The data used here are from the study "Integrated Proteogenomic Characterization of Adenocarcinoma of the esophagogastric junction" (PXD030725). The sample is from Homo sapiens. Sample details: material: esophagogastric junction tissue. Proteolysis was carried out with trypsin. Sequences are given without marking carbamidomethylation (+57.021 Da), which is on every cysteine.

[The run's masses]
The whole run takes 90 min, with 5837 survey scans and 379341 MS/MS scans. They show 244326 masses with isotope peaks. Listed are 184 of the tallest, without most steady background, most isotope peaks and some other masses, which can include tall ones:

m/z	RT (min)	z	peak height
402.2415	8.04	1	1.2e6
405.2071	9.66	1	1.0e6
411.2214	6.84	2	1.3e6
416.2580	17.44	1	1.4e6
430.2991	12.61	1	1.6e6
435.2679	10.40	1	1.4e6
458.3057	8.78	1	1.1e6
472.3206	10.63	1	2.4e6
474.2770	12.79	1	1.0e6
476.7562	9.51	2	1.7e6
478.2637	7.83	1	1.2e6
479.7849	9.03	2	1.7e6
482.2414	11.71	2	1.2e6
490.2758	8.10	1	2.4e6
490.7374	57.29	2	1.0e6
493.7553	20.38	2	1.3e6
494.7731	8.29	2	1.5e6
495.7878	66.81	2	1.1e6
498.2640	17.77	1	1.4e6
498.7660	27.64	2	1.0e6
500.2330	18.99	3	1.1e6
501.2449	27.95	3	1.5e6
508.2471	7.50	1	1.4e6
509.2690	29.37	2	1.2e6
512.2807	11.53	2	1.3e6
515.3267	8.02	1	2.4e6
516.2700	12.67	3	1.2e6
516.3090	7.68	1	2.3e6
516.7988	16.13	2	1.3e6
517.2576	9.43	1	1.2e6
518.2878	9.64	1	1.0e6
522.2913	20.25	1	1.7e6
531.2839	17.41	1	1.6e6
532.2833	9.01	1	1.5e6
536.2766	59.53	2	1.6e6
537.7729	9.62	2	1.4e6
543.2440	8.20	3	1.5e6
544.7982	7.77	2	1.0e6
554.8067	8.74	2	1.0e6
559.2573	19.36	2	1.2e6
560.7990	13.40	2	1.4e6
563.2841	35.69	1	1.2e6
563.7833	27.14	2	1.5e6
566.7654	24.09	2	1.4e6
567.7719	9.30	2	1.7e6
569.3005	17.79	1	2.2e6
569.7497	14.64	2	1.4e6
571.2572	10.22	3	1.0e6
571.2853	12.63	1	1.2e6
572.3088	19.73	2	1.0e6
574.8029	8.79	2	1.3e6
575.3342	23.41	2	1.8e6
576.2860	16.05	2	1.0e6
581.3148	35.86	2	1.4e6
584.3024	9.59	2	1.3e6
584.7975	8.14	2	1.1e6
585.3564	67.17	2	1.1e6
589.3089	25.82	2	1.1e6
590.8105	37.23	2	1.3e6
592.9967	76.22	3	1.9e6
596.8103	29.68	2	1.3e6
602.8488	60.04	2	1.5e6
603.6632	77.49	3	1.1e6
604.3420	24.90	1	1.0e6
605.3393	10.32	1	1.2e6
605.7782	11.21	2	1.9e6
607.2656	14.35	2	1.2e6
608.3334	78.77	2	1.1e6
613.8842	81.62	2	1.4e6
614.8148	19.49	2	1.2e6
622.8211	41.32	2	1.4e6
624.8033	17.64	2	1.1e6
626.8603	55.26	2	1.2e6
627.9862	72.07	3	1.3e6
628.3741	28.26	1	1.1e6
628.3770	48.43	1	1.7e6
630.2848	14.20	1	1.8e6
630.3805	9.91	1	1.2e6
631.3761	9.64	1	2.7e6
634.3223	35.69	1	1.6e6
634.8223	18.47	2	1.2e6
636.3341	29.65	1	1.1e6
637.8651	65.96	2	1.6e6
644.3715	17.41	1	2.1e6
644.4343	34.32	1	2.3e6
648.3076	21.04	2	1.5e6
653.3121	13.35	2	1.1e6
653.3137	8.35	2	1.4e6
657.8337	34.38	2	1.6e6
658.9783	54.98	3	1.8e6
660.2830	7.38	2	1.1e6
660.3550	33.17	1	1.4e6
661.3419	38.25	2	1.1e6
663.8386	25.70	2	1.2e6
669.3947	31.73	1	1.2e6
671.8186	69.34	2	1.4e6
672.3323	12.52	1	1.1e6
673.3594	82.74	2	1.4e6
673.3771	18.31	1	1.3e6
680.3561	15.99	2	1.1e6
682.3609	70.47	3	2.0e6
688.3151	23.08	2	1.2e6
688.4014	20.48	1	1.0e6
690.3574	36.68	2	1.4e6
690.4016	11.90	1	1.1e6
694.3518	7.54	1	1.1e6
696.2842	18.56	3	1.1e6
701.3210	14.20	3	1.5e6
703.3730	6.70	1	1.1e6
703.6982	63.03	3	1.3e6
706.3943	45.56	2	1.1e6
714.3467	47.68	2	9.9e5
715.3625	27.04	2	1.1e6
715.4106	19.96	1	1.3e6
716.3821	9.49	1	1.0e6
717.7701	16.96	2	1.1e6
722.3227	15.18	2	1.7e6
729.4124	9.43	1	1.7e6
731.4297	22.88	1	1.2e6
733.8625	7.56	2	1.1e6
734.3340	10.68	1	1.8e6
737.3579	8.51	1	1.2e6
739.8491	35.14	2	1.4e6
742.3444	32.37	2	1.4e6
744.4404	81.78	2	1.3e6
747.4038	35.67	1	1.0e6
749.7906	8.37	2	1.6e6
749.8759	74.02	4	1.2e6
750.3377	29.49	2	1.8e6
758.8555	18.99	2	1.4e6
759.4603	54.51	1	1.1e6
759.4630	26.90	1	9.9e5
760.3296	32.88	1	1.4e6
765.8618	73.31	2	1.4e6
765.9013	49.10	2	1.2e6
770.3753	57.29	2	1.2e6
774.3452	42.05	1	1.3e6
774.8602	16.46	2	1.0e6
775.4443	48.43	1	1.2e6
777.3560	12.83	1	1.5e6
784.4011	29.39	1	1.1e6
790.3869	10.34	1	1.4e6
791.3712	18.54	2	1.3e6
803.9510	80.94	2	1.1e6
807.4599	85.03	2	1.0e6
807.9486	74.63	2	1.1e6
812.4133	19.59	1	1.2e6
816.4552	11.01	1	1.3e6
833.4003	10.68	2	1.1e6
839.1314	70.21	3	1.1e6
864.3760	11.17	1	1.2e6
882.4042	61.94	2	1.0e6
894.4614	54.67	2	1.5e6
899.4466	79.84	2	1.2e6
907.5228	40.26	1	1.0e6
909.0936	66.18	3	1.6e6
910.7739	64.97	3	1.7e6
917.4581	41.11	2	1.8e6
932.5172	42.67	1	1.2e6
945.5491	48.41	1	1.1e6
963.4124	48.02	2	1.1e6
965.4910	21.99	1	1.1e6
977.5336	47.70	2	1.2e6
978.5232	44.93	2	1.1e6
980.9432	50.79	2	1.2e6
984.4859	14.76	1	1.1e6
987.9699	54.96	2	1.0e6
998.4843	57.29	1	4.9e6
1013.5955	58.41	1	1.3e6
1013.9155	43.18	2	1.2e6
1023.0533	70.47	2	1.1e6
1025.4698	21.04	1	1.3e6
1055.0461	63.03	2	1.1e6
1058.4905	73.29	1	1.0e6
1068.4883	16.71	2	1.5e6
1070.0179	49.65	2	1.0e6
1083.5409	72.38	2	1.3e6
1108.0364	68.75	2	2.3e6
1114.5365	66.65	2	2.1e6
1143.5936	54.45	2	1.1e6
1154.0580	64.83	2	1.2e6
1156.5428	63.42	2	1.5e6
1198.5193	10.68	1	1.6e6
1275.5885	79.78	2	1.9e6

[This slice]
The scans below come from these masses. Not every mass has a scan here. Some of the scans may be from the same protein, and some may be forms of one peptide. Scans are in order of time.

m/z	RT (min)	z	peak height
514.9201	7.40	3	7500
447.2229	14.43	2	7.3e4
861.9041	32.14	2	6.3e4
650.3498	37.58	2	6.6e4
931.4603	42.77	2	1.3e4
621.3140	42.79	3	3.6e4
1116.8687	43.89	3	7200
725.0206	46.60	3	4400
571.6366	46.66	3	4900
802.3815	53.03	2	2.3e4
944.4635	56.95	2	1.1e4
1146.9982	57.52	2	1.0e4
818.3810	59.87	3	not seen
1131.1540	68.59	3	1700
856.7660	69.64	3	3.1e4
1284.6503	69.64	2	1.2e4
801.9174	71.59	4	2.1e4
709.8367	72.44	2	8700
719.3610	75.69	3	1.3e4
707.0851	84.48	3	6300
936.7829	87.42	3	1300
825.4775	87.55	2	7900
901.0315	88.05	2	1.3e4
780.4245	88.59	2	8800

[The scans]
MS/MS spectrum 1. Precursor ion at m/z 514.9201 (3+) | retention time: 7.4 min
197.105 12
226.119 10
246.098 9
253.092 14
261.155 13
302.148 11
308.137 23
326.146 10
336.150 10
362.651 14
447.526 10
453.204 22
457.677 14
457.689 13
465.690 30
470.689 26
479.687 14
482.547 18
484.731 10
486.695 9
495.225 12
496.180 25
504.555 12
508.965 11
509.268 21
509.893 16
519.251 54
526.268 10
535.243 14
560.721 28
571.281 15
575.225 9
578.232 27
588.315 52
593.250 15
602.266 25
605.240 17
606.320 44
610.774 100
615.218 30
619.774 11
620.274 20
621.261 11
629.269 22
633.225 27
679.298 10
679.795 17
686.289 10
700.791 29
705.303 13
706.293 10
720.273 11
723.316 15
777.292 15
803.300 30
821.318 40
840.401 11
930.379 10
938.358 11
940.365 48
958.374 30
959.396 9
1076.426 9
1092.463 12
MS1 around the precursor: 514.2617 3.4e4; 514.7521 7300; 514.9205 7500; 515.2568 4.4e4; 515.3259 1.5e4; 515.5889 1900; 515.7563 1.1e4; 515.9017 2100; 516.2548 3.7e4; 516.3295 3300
Possible sequences: unassigned

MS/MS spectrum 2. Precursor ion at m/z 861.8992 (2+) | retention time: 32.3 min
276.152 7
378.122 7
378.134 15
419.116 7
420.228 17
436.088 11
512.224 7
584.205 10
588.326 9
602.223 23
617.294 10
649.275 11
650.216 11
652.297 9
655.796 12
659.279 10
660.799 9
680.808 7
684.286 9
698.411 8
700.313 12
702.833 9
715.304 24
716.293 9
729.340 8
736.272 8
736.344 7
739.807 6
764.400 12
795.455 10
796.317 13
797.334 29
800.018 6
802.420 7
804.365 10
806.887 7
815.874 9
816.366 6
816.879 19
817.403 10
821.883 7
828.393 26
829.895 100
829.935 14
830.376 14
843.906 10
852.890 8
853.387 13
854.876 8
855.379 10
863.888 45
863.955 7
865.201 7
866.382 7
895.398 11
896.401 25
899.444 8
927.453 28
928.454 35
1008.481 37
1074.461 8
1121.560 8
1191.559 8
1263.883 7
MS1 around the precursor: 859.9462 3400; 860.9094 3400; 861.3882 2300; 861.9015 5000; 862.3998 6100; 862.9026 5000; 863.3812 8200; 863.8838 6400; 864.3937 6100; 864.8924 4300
Possible sequences:
1. M[Oxidation]TESHLLVTCDCLK, highly likely, 90%
Labelled peaks: {"y3": 420.23, "y6": 796.32, "y7": 895.40, "y8": 1008.48, "y9": 1121.56, "b3": 378.13, "b5": 602.22, "b6": 715.30, "b7": 828.39, "b8": 927.45, "b11²⁺": 652.30, "y12-NH3²⁺": 729.34, "b5-H2O": 584.21, "p-CH4SO²⁺": 829.90, "p-H2O²⁺": 852.89, "p-NH3²⁺": 853.39}

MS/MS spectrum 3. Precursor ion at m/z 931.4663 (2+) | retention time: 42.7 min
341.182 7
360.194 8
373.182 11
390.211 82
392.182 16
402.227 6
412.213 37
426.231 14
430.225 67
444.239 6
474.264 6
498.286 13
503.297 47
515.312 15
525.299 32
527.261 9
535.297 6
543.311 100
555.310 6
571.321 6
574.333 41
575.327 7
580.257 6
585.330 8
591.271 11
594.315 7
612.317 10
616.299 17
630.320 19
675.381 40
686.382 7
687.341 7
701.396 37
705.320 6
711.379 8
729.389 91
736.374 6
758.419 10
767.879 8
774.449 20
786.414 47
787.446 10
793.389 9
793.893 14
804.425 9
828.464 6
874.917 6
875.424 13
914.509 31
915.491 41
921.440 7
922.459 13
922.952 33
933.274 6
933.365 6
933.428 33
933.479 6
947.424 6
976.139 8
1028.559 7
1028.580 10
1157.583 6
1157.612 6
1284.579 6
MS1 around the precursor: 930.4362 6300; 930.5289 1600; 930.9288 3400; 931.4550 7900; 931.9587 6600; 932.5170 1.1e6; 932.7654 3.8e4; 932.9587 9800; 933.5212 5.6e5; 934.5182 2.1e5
Possible sequences:
1. IYDAQNELSAATHLTSK, highly likely, 90%
Labelled peaks: {"y5": 585.33, "y6": 686.38, "y8": 828.46, "y9": 915.49, "y10": 1028.58, "y11": 1157.61, "y15²⁺": 793.39, "y16²⁺": 874.92, "b3": 392.18, "b5": 591.27, "b6": 705.32, "p-H2O²⁺": 922.46, "p-NH3²⁺": 922.95, "y15²⁺+i": 793.89, "y16²⁺+i": 875.42}

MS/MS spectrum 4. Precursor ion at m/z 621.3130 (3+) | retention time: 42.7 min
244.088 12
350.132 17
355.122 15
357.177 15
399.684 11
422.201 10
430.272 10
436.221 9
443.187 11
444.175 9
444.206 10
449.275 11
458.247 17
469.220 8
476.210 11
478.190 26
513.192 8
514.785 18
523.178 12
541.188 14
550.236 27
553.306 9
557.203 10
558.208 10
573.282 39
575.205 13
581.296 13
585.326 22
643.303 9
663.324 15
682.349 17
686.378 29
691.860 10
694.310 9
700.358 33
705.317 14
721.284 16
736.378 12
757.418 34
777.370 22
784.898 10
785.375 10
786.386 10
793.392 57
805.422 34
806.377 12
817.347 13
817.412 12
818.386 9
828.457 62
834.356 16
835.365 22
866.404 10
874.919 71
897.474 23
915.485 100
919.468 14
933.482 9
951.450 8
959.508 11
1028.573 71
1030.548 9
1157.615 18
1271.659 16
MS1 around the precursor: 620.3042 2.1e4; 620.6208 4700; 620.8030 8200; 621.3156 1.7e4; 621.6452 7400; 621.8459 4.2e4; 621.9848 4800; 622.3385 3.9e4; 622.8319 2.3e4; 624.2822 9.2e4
Same neutral mass as scan 3, at another charge and at about the same time. Shared peaks include that scan's y5, y6, y8, y9, y10, y11, y15²⁺ and y16²⁺.
Possible sequences:
1. IYDAQNELSAATHLTSK, almost certain, 99%
Labelled peaks: {"y5": 585.33, "y6": 686.38, "y7": 757.42, "y8": 828.46, "y9": 915.49, "y9²⁺": 458.25, "y10": 1028.57, "y10²⁺": 514.79, "y11": 1157.62, "y12": 1271.66, "y13²⁺": 700.36, "y15²⁺": 793.39, "y16²⁺": 874.92, "b6": 705.32, "b7": 834.36, "y4-H2O": 430.27, "y9-H2O": 897.47, "y13-NH3²⁺": 691.86, "y16-NH3²⁺": 866.40, "b7-NH3": 817.35, "b15-NH3²⁺": 806.38, "int. YDA": 350.13, "int. NEL": 357.18, "int. AQNE": 443.19, "int. NELS": 444.21, "int. YDAQ": 478.19}

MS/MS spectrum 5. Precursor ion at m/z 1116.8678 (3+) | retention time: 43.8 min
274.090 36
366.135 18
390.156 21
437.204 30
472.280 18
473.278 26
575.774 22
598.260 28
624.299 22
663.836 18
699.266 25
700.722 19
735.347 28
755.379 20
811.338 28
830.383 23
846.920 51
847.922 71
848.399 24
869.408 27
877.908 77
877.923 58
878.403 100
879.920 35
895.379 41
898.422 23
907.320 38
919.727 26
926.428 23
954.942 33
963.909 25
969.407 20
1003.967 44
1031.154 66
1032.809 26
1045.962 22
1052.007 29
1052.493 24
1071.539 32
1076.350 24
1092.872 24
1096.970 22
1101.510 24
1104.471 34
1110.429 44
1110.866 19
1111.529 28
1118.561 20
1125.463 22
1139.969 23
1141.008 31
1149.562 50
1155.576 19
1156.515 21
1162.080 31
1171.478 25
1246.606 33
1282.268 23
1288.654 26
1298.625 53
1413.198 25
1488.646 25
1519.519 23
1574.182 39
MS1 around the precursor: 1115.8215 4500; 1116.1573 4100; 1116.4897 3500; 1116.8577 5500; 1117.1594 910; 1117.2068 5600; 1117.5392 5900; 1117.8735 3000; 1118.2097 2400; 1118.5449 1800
Possible sequences: none found

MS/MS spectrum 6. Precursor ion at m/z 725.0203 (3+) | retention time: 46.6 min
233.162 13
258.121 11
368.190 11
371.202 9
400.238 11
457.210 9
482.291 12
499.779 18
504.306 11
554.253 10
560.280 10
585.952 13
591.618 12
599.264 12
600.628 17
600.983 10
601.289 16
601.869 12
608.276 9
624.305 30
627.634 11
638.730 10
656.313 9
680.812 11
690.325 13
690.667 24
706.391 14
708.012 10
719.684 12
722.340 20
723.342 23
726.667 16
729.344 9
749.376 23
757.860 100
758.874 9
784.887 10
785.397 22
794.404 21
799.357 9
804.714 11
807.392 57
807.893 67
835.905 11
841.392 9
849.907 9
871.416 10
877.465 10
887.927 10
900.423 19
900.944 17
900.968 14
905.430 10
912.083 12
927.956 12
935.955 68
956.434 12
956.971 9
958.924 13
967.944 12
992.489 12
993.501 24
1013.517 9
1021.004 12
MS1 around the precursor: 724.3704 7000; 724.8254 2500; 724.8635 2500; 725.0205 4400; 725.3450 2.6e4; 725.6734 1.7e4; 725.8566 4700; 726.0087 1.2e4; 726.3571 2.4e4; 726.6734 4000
Possible sequences:
1. LLHSPHQNVCEQAVWALGN, highly likely, 90%
Labelled peaks: {"y5": 560.28, "b12²⁺": 722.34, "b13²⁺": 757.86, "b14²⁺": 807.39, "b15²⁺": 900.42, "b16²⁺": 935.96, "b17²⁺": 992.49, "b18²⁺": 1021.00, "b14²⁺+i": 807.89}

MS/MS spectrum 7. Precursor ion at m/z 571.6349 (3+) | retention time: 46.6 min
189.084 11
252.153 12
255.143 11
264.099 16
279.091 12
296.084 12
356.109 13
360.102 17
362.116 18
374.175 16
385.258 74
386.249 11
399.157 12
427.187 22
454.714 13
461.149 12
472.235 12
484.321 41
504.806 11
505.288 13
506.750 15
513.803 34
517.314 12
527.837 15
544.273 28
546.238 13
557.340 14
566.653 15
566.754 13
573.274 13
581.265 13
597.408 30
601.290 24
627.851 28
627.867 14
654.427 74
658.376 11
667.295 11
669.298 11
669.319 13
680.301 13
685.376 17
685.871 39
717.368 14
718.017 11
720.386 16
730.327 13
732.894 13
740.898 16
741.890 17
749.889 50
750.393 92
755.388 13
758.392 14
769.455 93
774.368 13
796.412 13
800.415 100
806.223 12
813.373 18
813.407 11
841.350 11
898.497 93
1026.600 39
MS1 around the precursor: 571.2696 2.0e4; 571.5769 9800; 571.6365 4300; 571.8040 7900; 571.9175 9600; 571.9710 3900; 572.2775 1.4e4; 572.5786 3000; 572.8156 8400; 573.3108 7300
Possible sequences:
1. LTEDDIKEDGIVPLR, almost certain, 99%
Labelled peaks: {"y3": 385.26, "y4": 484.32, "y5": 597.41, "y6": 654.43, "y7": 769.46, "y8": 898.50, "y9": 1026.60, "y9²⁺": 513.80, "y11²⁺": 627.85, "y12²⁺": 685.38, "y13²⁺": 749.89, "y14²⁺": 800.42, "y9-NH3²⁺": 505.29, "y13-H2O²⁺": 740.90, "b6-H2O": 669.32, "int. EDD": 360.10, "int. TEDD": 461.15}

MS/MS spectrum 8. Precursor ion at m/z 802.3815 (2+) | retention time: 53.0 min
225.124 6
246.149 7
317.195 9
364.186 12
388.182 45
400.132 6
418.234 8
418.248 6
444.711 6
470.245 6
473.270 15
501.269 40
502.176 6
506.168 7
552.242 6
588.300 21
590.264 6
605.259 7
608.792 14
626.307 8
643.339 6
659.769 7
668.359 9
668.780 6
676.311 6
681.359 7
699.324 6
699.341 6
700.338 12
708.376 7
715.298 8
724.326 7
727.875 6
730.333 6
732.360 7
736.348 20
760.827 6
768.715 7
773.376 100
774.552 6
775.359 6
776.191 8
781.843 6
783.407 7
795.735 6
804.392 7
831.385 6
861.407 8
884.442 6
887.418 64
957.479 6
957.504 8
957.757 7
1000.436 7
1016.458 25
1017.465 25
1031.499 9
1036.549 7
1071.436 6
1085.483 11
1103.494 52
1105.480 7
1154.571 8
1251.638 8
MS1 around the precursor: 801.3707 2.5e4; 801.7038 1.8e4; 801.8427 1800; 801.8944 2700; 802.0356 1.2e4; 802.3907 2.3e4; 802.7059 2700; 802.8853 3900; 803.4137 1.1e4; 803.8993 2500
Possible sequences:
1. [Gln->pyro-Glu]-QIYLSENPEETAAR, almost certain, 99%
Labelled peaks: {"y3": 317.20, "y7": 773.38, "y8": 887.42, "y9": 1016.46, "y10": 1103.49, "y11²⁺": 608.79, "b2": 225.12, "b3": 388.18, "b4": 501.27, "b5": 588.30, "b7": 831.39, "y10-H2O": 1085.48, "int. YLS": 364.19, "y9+i": 1017.47}

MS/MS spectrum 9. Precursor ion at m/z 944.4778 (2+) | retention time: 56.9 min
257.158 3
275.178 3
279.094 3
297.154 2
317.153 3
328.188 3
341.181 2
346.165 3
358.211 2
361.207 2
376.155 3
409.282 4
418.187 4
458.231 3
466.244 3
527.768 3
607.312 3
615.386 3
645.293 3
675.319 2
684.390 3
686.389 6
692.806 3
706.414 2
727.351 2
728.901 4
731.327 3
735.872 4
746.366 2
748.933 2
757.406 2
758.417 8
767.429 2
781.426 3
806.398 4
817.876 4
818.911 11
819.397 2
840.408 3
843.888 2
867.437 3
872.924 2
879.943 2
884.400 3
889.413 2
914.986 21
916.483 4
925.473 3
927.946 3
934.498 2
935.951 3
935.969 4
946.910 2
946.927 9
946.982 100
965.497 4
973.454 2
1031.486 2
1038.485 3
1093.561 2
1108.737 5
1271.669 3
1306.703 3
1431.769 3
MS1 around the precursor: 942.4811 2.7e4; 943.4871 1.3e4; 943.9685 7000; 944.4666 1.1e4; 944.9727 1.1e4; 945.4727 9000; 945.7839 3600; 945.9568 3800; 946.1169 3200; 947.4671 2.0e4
Possible sequences:
1. [Delta:H(2)C(2)]-IYDAQNELSAATHLTSK, less likely, 30%
Labelled peaks: {"y6": 686.39, "y7": 757.41, "y12": 1271.67, "y14²⁺": 735.87, "b3": 418.19, "b6": 731.33, "b8": 973.45, "y14-NH3²⁺": 727.35, "b15-H2O²⁺": 818.91, "b15-NH3²⁺": 819.40, "a2": 275.18, "p-NH3²⁺": 935.97}

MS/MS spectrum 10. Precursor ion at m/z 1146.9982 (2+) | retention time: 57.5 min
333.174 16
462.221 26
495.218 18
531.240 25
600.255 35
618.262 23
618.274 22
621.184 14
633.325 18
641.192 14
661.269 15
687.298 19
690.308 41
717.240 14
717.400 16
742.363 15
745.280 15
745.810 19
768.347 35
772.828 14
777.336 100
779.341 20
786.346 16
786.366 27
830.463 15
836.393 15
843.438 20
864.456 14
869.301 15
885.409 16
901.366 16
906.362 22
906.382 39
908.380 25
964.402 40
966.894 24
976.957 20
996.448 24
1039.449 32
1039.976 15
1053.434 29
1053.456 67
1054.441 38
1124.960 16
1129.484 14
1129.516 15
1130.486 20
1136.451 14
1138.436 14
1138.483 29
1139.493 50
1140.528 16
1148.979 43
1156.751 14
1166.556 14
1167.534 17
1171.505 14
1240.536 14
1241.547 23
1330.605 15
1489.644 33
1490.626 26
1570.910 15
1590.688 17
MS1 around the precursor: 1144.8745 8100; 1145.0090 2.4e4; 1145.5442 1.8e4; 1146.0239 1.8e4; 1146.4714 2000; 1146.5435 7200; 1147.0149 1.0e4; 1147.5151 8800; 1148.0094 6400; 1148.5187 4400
Possible sequences:
1. SESNLSSVCYIFESNNEGEK, almost certain, 99%
Labelled peaks: {"y3": 333.17, "y4": 462.22, "y6": 690.31, "y7": 777.34, "y8": 906.38, "y9": 1053.46, "y12": 1489.64, "b5": 531.24, "b6": 618.27, "b9": 964.40, "b11": 1240.54, "y13-NH3²⁺": 786.35, "b6-H2O": 600.26, "b7-H2O": 687.30, "b8-H2O": 786.37, "p-NH3²⁺": 1138.48}

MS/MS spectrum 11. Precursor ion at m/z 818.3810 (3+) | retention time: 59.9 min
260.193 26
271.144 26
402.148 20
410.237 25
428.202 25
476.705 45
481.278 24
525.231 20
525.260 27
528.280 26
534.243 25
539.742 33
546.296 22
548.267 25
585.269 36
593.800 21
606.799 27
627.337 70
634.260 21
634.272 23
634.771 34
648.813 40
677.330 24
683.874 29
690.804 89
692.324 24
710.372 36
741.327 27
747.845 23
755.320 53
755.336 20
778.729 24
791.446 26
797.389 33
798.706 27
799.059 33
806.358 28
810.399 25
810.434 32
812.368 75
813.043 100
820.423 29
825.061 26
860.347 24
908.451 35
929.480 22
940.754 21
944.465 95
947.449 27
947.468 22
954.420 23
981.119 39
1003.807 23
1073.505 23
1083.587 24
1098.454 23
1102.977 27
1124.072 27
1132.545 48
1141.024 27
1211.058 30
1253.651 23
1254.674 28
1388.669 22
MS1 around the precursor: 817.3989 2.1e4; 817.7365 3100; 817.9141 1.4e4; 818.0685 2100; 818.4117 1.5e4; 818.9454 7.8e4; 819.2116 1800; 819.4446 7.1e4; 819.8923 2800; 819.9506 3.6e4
Possible sequences:
1. HIDCHTTSISDLEFSSDFTLK, highly likely, 90%
Labelled peaks: {"y2": 260.19, "y6": 710.37, "y7": 797.39, "y8": 944.47, "y9": 1073.51, "y10²⁺": 593.80, "y12": 1388.67, "b8²⁺": 476.71, "b11²⁺": 634.27, "b12²⁺": 690.80, "b13²⁺": 755.34, "p-H2O³⁺": 812.37, "b11²⁺+i": 634.77}

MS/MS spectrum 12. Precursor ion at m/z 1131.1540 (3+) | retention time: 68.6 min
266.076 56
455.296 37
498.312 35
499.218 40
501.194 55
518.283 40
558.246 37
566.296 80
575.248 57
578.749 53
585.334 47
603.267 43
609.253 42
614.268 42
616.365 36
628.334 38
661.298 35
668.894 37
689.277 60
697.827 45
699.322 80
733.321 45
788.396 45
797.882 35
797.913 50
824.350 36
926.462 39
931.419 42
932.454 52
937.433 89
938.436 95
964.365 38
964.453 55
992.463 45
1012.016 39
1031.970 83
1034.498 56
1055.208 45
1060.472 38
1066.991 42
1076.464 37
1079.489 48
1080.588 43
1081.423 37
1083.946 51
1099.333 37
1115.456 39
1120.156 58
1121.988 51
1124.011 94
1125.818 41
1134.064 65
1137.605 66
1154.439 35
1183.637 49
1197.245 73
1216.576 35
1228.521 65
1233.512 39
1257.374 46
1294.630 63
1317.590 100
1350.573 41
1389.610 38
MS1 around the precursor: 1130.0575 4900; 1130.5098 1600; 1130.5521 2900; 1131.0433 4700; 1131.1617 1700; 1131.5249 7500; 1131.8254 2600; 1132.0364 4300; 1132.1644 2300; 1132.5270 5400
Possible sequences:
1. HQLWEGWPTSATDDSMCLAESGLSYPCHR, about even, 60%
Labelled peaks: {"y7": 932.45, "y10²⁺": 603.27, "b7": 937.43, "b8": 1034.50, "b12²⁺": 697.83, "y19-H2O²⁺": 1076.46, "b7+i": 938.44}

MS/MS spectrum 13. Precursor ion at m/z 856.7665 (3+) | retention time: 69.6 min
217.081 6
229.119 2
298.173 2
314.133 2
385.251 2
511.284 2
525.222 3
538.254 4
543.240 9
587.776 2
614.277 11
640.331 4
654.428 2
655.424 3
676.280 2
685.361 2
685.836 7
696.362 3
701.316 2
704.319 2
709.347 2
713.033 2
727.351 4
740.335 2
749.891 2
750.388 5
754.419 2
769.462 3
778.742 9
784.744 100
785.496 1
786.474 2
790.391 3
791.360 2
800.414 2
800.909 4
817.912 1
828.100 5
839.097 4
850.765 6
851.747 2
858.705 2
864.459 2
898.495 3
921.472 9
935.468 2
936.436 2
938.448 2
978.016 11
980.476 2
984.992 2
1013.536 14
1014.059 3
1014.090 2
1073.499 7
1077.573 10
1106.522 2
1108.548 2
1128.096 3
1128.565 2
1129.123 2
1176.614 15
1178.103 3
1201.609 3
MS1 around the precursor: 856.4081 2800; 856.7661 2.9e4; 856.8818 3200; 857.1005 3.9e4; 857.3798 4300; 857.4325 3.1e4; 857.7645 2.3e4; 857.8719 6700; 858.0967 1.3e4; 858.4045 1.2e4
Compared with scan 7, this peptide measures about 855.39 Da heavier. The peaks in common include that scan's y3, y6, y7, y8, y12²⁺, y13²⁺ and y14²⁺.
Possible sequences:
1. SEPTQALELTEDDIKEDGIVPLR, almost certain, 99%
Labelled peaks: {"y3": 385.25, "y6": 654.43, "y7": 769.46, "y8": 898.50, "y12²⁺": 685.36, "y13²⁺": 749.89, "y14²⁺": 800.41, "y16²⁺": 921.47, "y17²⁺": 978.02, "y18²⁺": 1013.54, "y19²⁺": 1077.57, "y20²⁺": 1128.10, "y21²⁺": 1176.61, "y21³⁺": 784.74, "b2": 217.08, "b3": 314.13, "b5": 543.24, "b6": 614.28, "b7": 727.35, "b5-H2O": 525.22, "b7-H2O": 709.35, "p-H2O³⁺": 850.77, "int. PTQAL": 511.28, "int. PTQALE": 640.33, "y14²⁺+i": 800.91}

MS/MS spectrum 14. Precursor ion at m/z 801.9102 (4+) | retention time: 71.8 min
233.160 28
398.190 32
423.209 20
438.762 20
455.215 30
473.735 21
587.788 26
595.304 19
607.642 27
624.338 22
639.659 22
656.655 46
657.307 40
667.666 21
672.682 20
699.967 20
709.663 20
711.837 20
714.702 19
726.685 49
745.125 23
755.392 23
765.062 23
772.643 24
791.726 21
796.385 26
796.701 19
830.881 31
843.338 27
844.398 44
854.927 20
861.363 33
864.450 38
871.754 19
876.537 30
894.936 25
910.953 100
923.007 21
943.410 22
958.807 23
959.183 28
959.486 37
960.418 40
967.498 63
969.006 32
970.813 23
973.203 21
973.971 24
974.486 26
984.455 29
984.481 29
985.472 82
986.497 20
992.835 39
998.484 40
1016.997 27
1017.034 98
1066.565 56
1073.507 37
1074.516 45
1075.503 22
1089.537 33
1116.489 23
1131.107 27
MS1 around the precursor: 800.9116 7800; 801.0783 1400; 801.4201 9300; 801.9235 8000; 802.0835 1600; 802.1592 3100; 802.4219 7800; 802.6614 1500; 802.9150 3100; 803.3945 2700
Possible sequences:
1. IVTGTDEQTQVVLNCDALSHFPALLTHPK, highly likely, 90%
Labelled peaks: {"y8": 876.54, "y8²⁺": 438.76, "y11²⁺": 624.34, "y16²⁺": 910.95, "y16³⁺": 607.64, "y17²⁺": 967.50, "y18²⁺": 1017.03, "y19²⁺": 1066.57, "b8": 844.40, "b10": 1073.51, "b10+i": 1074.52}

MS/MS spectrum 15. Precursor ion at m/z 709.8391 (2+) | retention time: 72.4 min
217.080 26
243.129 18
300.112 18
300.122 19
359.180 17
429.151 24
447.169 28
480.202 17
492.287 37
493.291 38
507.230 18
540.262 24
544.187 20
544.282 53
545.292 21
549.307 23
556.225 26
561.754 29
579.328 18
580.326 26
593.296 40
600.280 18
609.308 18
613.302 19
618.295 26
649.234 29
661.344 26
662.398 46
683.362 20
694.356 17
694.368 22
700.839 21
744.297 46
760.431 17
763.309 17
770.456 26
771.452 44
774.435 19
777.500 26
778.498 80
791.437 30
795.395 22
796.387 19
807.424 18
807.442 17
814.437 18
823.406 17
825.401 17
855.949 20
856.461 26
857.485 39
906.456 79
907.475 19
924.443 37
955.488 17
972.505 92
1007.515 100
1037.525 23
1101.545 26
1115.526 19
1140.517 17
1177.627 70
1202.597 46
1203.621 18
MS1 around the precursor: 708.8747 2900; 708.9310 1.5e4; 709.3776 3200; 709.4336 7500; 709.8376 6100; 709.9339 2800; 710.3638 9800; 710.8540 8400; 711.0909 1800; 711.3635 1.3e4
Possible sequences:
1. SETEDSILHQLF, almost certain, 99%
Labelled peaks: {"y4": 544.28, "y6": 770.46, "y7": 857.49, "y8": 972.51, "y9": 1101.55, "y10": 1202.60, "b2": 217.08, "b4": 447.17, "b6": 649.23, "b10": 1140.52, "y8-NH3": 955.49, "y10-NH3²⁺": 593.30, "b3-H2O": 300.12, "b4-H2O": 429.15, "b5-H2O": 544.19, "b7-H2O": 744.30, "b10-H2O²⁺": 561.75, "b11-H2O²⁺": 618.30, "p-H2O²⁺": 700.84, "int. ILHQ": 492.29}

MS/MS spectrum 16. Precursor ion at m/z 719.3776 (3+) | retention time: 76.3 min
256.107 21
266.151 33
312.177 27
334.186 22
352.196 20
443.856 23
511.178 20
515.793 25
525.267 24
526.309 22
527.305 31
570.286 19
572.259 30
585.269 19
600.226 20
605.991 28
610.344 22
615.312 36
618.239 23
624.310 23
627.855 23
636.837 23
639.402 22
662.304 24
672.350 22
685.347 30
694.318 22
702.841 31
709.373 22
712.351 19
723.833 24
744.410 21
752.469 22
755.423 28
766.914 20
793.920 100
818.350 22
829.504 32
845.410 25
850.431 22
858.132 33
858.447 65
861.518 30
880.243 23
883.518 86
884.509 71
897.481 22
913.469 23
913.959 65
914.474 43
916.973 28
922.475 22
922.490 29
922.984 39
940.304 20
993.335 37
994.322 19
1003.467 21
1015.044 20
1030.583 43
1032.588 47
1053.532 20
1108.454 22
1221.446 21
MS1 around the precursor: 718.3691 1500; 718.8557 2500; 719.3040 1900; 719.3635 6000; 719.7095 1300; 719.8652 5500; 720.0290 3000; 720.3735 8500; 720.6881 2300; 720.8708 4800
Possible sequences:
1. AGALQESLNQNFMLIITHR, almost certain, 99%
Labelled peaks: {"y2": 312.18, "y4": 526.31, "y6": 752.47, "y7": 883.52, "y8": 1030.58, "y8²⁺": 515.79, "y10²⁺": 636.84, "y13²⁺": 793.92, "y14²⁺": 858.45, "y15²⁺": 922.48, "b6": 570.29, "y11-NH3²⁺": 685.35, "y15-H2O²⁺": 913.47, "y15-NH3²⁺": 913.96, "int. ITH-H2O": 334.19, "int. ITH": 352.20, "y15²⁺+i": 922.98}

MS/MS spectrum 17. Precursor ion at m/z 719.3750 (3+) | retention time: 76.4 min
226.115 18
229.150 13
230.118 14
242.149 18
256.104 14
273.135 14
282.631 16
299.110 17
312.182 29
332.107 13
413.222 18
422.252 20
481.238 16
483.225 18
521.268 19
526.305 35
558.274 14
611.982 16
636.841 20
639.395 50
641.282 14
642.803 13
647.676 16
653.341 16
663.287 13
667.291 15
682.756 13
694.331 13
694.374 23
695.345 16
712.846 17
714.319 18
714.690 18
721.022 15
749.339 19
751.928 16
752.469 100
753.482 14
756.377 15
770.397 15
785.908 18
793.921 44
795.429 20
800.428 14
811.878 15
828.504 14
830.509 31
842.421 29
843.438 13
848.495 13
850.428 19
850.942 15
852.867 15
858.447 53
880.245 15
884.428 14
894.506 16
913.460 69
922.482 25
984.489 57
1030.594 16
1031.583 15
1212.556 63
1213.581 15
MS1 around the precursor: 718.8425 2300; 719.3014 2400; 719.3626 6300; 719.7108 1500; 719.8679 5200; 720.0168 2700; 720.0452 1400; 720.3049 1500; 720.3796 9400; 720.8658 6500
The same precursor as scan 16 and at about the same time. Shared peaks include scan 16's y2, y4, y6, y8, y10²⁺, y13²⁺, y14²⁺ and y15²⁺.
Possible sequences:
1. AGALQESLNQNFMLIITHR, almost certain, 99%
Labelled peaks: {"y2": 312.18, "y3": 413.22, "y4": 526.31, "y5": 639.40, "y6": 752.47, "y8": 1030.59, "y10²⁺": 636.84, "y13²⁺": 793.92, "y14²⁺": 858.45, "y15²⁺": 922.48, "b8": 770.40, "b9": 884.43, "y15-H2O²⁺": 913.46, "int. GAL": 242.15}

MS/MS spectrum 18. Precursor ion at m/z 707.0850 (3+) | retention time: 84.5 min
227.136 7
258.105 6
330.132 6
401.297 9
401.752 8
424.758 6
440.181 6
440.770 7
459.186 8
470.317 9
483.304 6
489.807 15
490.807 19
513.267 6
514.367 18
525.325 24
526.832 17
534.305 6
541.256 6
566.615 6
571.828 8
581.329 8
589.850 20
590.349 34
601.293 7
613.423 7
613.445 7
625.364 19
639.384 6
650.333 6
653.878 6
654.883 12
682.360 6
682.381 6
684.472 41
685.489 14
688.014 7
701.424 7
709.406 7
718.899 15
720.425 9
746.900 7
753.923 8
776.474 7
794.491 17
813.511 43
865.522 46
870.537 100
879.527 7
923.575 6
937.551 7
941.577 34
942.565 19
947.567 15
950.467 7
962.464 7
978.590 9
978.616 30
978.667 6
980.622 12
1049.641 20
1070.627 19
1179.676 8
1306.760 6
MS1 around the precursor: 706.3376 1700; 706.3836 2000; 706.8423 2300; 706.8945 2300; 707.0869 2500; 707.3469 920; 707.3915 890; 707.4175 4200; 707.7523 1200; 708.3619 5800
Possible sequences:
1. KTSEEVVVVVAKPKGPPVQK, about even, 60%
Labelled peaks: {"y6": 625.36, "y9": 978.62, "y9²⁺": 489.81, "y10": 1049.64, "y10²⁺": 525.33}

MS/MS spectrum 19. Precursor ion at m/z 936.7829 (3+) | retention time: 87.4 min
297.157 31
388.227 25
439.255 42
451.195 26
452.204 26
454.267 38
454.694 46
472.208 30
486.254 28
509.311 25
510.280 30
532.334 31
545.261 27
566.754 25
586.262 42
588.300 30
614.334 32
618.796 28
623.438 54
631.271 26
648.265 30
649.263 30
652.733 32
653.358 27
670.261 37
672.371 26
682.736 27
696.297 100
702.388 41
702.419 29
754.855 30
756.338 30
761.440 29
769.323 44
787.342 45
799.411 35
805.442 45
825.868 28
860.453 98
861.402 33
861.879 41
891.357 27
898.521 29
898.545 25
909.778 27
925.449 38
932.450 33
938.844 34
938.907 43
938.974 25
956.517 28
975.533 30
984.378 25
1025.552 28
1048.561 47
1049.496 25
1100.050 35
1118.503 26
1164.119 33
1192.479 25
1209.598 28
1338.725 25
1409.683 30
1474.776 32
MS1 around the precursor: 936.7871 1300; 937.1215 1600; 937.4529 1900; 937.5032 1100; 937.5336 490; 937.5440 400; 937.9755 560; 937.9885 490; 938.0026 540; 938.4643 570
Possible sequences:
1. M[Oxidation]GSENLNEQLEEFLANIGTSVQNVR, about even, 60%
Labelled peaks: {"y3": 388.23, "y6": 702.39, "y8": 860.45, "b6": 648.27, "b8": 891.36, "y9-NH3": 956.52}

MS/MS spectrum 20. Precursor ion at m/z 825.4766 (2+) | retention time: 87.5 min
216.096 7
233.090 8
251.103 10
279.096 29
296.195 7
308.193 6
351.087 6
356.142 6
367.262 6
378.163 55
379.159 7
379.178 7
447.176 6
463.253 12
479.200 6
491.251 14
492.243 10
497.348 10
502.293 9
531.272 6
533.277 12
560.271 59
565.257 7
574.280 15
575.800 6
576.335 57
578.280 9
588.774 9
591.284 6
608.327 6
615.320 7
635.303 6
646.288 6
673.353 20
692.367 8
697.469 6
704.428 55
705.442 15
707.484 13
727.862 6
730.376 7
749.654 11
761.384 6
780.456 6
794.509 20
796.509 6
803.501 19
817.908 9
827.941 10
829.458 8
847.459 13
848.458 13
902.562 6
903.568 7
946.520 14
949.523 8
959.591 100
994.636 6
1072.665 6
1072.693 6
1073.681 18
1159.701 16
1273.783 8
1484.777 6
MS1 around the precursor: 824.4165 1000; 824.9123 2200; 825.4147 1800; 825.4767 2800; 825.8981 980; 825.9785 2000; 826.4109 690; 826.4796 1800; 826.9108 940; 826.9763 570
Possible sequences:
1. DYVISLGVVKPLLSF, almost certain, 99%
Labelled peaks: {"y5": 576.34, "y6": 704.43, "y7": 803.50, "y8": 902.56, "y9": 959.59, "y10": 1072.67, "y11": 1159.70, "b2": 279.10, "b3": 378.16, "b4": 491.25, "b5": 578.28, "b8": 847.46, "b9": 946.52, "b5-H2O": 560.27, "b6-H2O": 673.35, "b7-H2O": 730.38, "b8-H2O": 829.46, "a2": 251.10, "a4": 463.25, "b8+i": 848.46}

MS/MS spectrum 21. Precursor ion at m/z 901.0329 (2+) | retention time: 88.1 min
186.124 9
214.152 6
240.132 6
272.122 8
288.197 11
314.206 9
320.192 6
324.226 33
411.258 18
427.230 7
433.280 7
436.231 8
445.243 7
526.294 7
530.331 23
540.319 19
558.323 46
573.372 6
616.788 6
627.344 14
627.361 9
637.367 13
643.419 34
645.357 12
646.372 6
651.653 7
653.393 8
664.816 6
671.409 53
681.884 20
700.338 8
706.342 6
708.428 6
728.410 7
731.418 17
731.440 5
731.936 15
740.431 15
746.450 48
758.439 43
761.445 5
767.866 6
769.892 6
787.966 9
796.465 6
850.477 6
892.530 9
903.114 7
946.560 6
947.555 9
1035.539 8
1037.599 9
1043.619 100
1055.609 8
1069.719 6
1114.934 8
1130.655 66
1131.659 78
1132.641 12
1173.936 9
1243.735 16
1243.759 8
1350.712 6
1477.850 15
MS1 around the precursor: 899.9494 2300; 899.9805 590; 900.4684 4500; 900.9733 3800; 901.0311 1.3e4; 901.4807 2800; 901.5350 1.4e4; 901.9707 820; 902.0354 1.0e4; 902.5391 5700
Possible sequences:
1. PLLSFISPSIPITFLR, almost certain, 99%
Labelled peaks: {"y2": 288.20, "y6": 746.45, "y8": 946.56, "y9": 1043.62, "y10": 1130.66, "y11": 1243.74, "b3": 324.23, "b4": 411.26, "b5": 558.32, "b6": 671.41, "b7": 758.44, "b10": 1055.61, "b5-H2O": 540.32, "b6-H2O": 653.39, "b7-H2O": 740.43, "b10-H2O": 1037.60, "a5": 530.33, "int. SPS": 272.12, "int. LLS": 314.21, "int. FISP": 445.24, "y10+i": 1131.66}

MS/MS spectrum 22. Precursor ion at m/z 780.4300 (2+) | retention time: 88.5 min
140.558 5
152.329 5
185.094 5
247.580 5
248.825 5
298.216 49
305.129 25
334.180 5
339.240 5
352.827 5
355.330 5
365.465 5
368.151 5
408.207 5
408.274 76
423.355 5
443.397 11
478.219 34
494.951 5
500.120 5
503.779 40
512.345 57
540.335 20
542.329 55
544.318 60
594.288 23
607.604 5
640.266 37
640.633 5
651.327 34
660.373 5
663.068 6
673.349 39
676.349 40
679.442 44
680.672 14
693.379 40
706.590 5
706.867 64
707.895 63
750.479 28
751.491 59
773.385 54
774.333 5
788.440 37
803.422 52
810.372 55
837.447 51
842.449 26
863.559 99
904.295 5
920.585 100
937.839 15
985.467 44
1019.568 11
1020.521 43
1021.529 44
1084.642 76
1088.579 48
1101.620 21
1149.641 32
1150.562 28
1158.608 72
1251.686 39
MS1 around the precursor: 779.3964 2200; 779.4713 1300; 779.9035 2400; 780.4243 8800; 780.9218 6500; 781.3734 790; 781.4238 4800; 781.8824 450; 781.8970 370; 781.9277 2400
Possible sequences:
1. IALLEPLLGYMQAQ, less likely, 30%
Labelled peaks: {"y5": 640.27, "y7": 810.37, "y9": 1020.52, "b3": 298.22, "b5": 540.34, "b7": 750.48, "b8": 863.56, "b9": 920.59, "a5": 512.35, "y9+i": 1021.53}

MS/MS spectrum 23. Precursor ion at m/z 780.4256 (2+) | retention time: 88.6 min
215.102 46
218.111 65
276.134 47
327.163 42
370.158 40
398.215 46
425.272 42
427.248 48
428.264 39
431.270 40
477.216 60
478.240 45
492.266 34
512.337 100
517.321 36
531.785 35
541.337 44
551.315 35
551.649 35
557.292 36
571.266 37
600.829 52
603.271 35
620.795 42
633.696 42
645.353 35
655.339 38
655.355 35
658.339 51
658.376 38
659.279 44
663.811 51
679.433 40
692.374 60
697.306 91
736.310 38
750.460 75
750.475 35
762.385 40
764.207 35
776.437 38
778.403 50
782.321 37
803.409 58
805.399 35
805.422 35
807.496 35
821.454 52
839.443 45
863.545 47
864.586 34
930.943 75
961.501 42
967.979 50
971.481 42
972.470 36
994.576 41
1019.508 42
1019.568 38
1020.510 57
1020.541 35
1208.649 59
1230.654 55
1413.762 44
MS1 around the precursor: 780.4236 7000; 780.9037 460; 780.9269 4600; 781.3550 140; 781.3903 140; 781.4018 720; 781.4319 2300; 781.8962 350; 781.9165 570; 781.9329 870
Possible sequences:
1. IALLEPLLGYMQAQ, about even, 55%
Labelled peaks: {"y2": 218.11, "y4": 477.22, "y6": 697.31, "y9": 1020.51, "b7": 750.48, "b8": 863.55, "b13": 1413.76}

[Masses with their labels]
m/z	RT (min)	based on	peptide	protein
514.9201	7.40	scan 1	unlabelled	-
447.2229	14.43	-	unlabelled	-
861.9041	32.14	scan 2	M[Oxidation]TESHLLVTCDCLK	APPL1
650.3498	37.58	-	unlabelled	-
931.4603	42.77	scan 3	IYDAQNELSAATHLTSK	APPL1
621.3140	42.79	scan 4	IYDAQNELSAATHLTSK	APPL1
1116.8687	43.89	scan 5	unlabelled	-
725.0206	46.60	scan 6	LLHSPHQNVCEQAVWALGN	KPNA4
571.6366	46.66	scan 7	LTEDDIKEDGIVPLR	TXNL1
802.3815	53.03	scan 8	[Gln->pyro-Glu]-QIYLSENPEETAAR	APPL1
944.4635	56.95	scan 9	[Delta:H(2)C(2)]-IYDAQNELSAATHLTSK (only a guess)	APPL1, if the peptide is right
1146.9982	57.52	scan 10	SESNLSSVCYIFESNNEGEK	APPL1
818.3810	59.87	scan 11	HIDCHTTSISDLEFSSDFTLK	PRMT3
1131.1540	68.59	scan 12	HQLWEGWPTSATDDSMCLAESGLSYPCHR (uncertain)	FAF1, if the peptide is right
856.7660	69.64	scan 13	SEPTQALELTEDDIKEDGIVPLR	TXNL1
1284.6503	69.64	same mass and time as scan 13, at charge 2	SEPTQALELTEDDIKEDGIVPLR	TXNL1
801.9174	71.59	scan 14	IVTGTDEQTQVVLNCDALSHFPALLTHPK	KPNA4
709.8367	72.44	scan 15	SETEDSILHQLF	APPL1
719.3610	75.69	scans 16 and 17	AGALQESLNQNFMLIITHR	FAF1
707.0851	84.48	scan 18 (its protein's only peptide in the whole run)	KTSEEVVVVVAKPKGPPVQK (uncertain)	PDILT, if the peptide is right (rests on one peptide)
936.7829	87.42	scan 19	M[Oxidation]GSENLNEQLEEFLANIGTSVQNVR (uncertain)	APPL1, if the peptide is right
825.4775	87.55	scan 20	DYVISLGVVKPLLSF	KPNA4 (or a close relative)
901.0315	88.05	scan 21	PLLSFISPSIPITFLR	KPNA4 (or a close relative)
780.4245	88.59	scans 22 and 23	IALLEPLLGYMQAQ (uncertain)	APPL1, if the peptide is right

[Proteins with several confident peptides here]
- Scans 2, 3, 4, 8, 10 and 15: 5 peptides of DCC-interacting protein 13-alpha (APPL1, Q9UKG1). These scans cover residues 47-63, 376-389, 491-502, 540-553 and 595-614 of its 709 residues. Scans 9, 19, 22 and 23 may belong here too.
- Scans 6, 14, 20 and 21: 4 peptides of Importin subunit alpha-3 (KPNA4, O00629). These scans cover residues 165-183, 193-218 and 311-339 of its 521 residues. 2 of the peptides could also come from a close relative.
- Scans 7 and 13: 2 peptides of Thioredoxin-like protein 1 (TXNL1, O43396). These scans cover residues 212-234 of its 289 residues.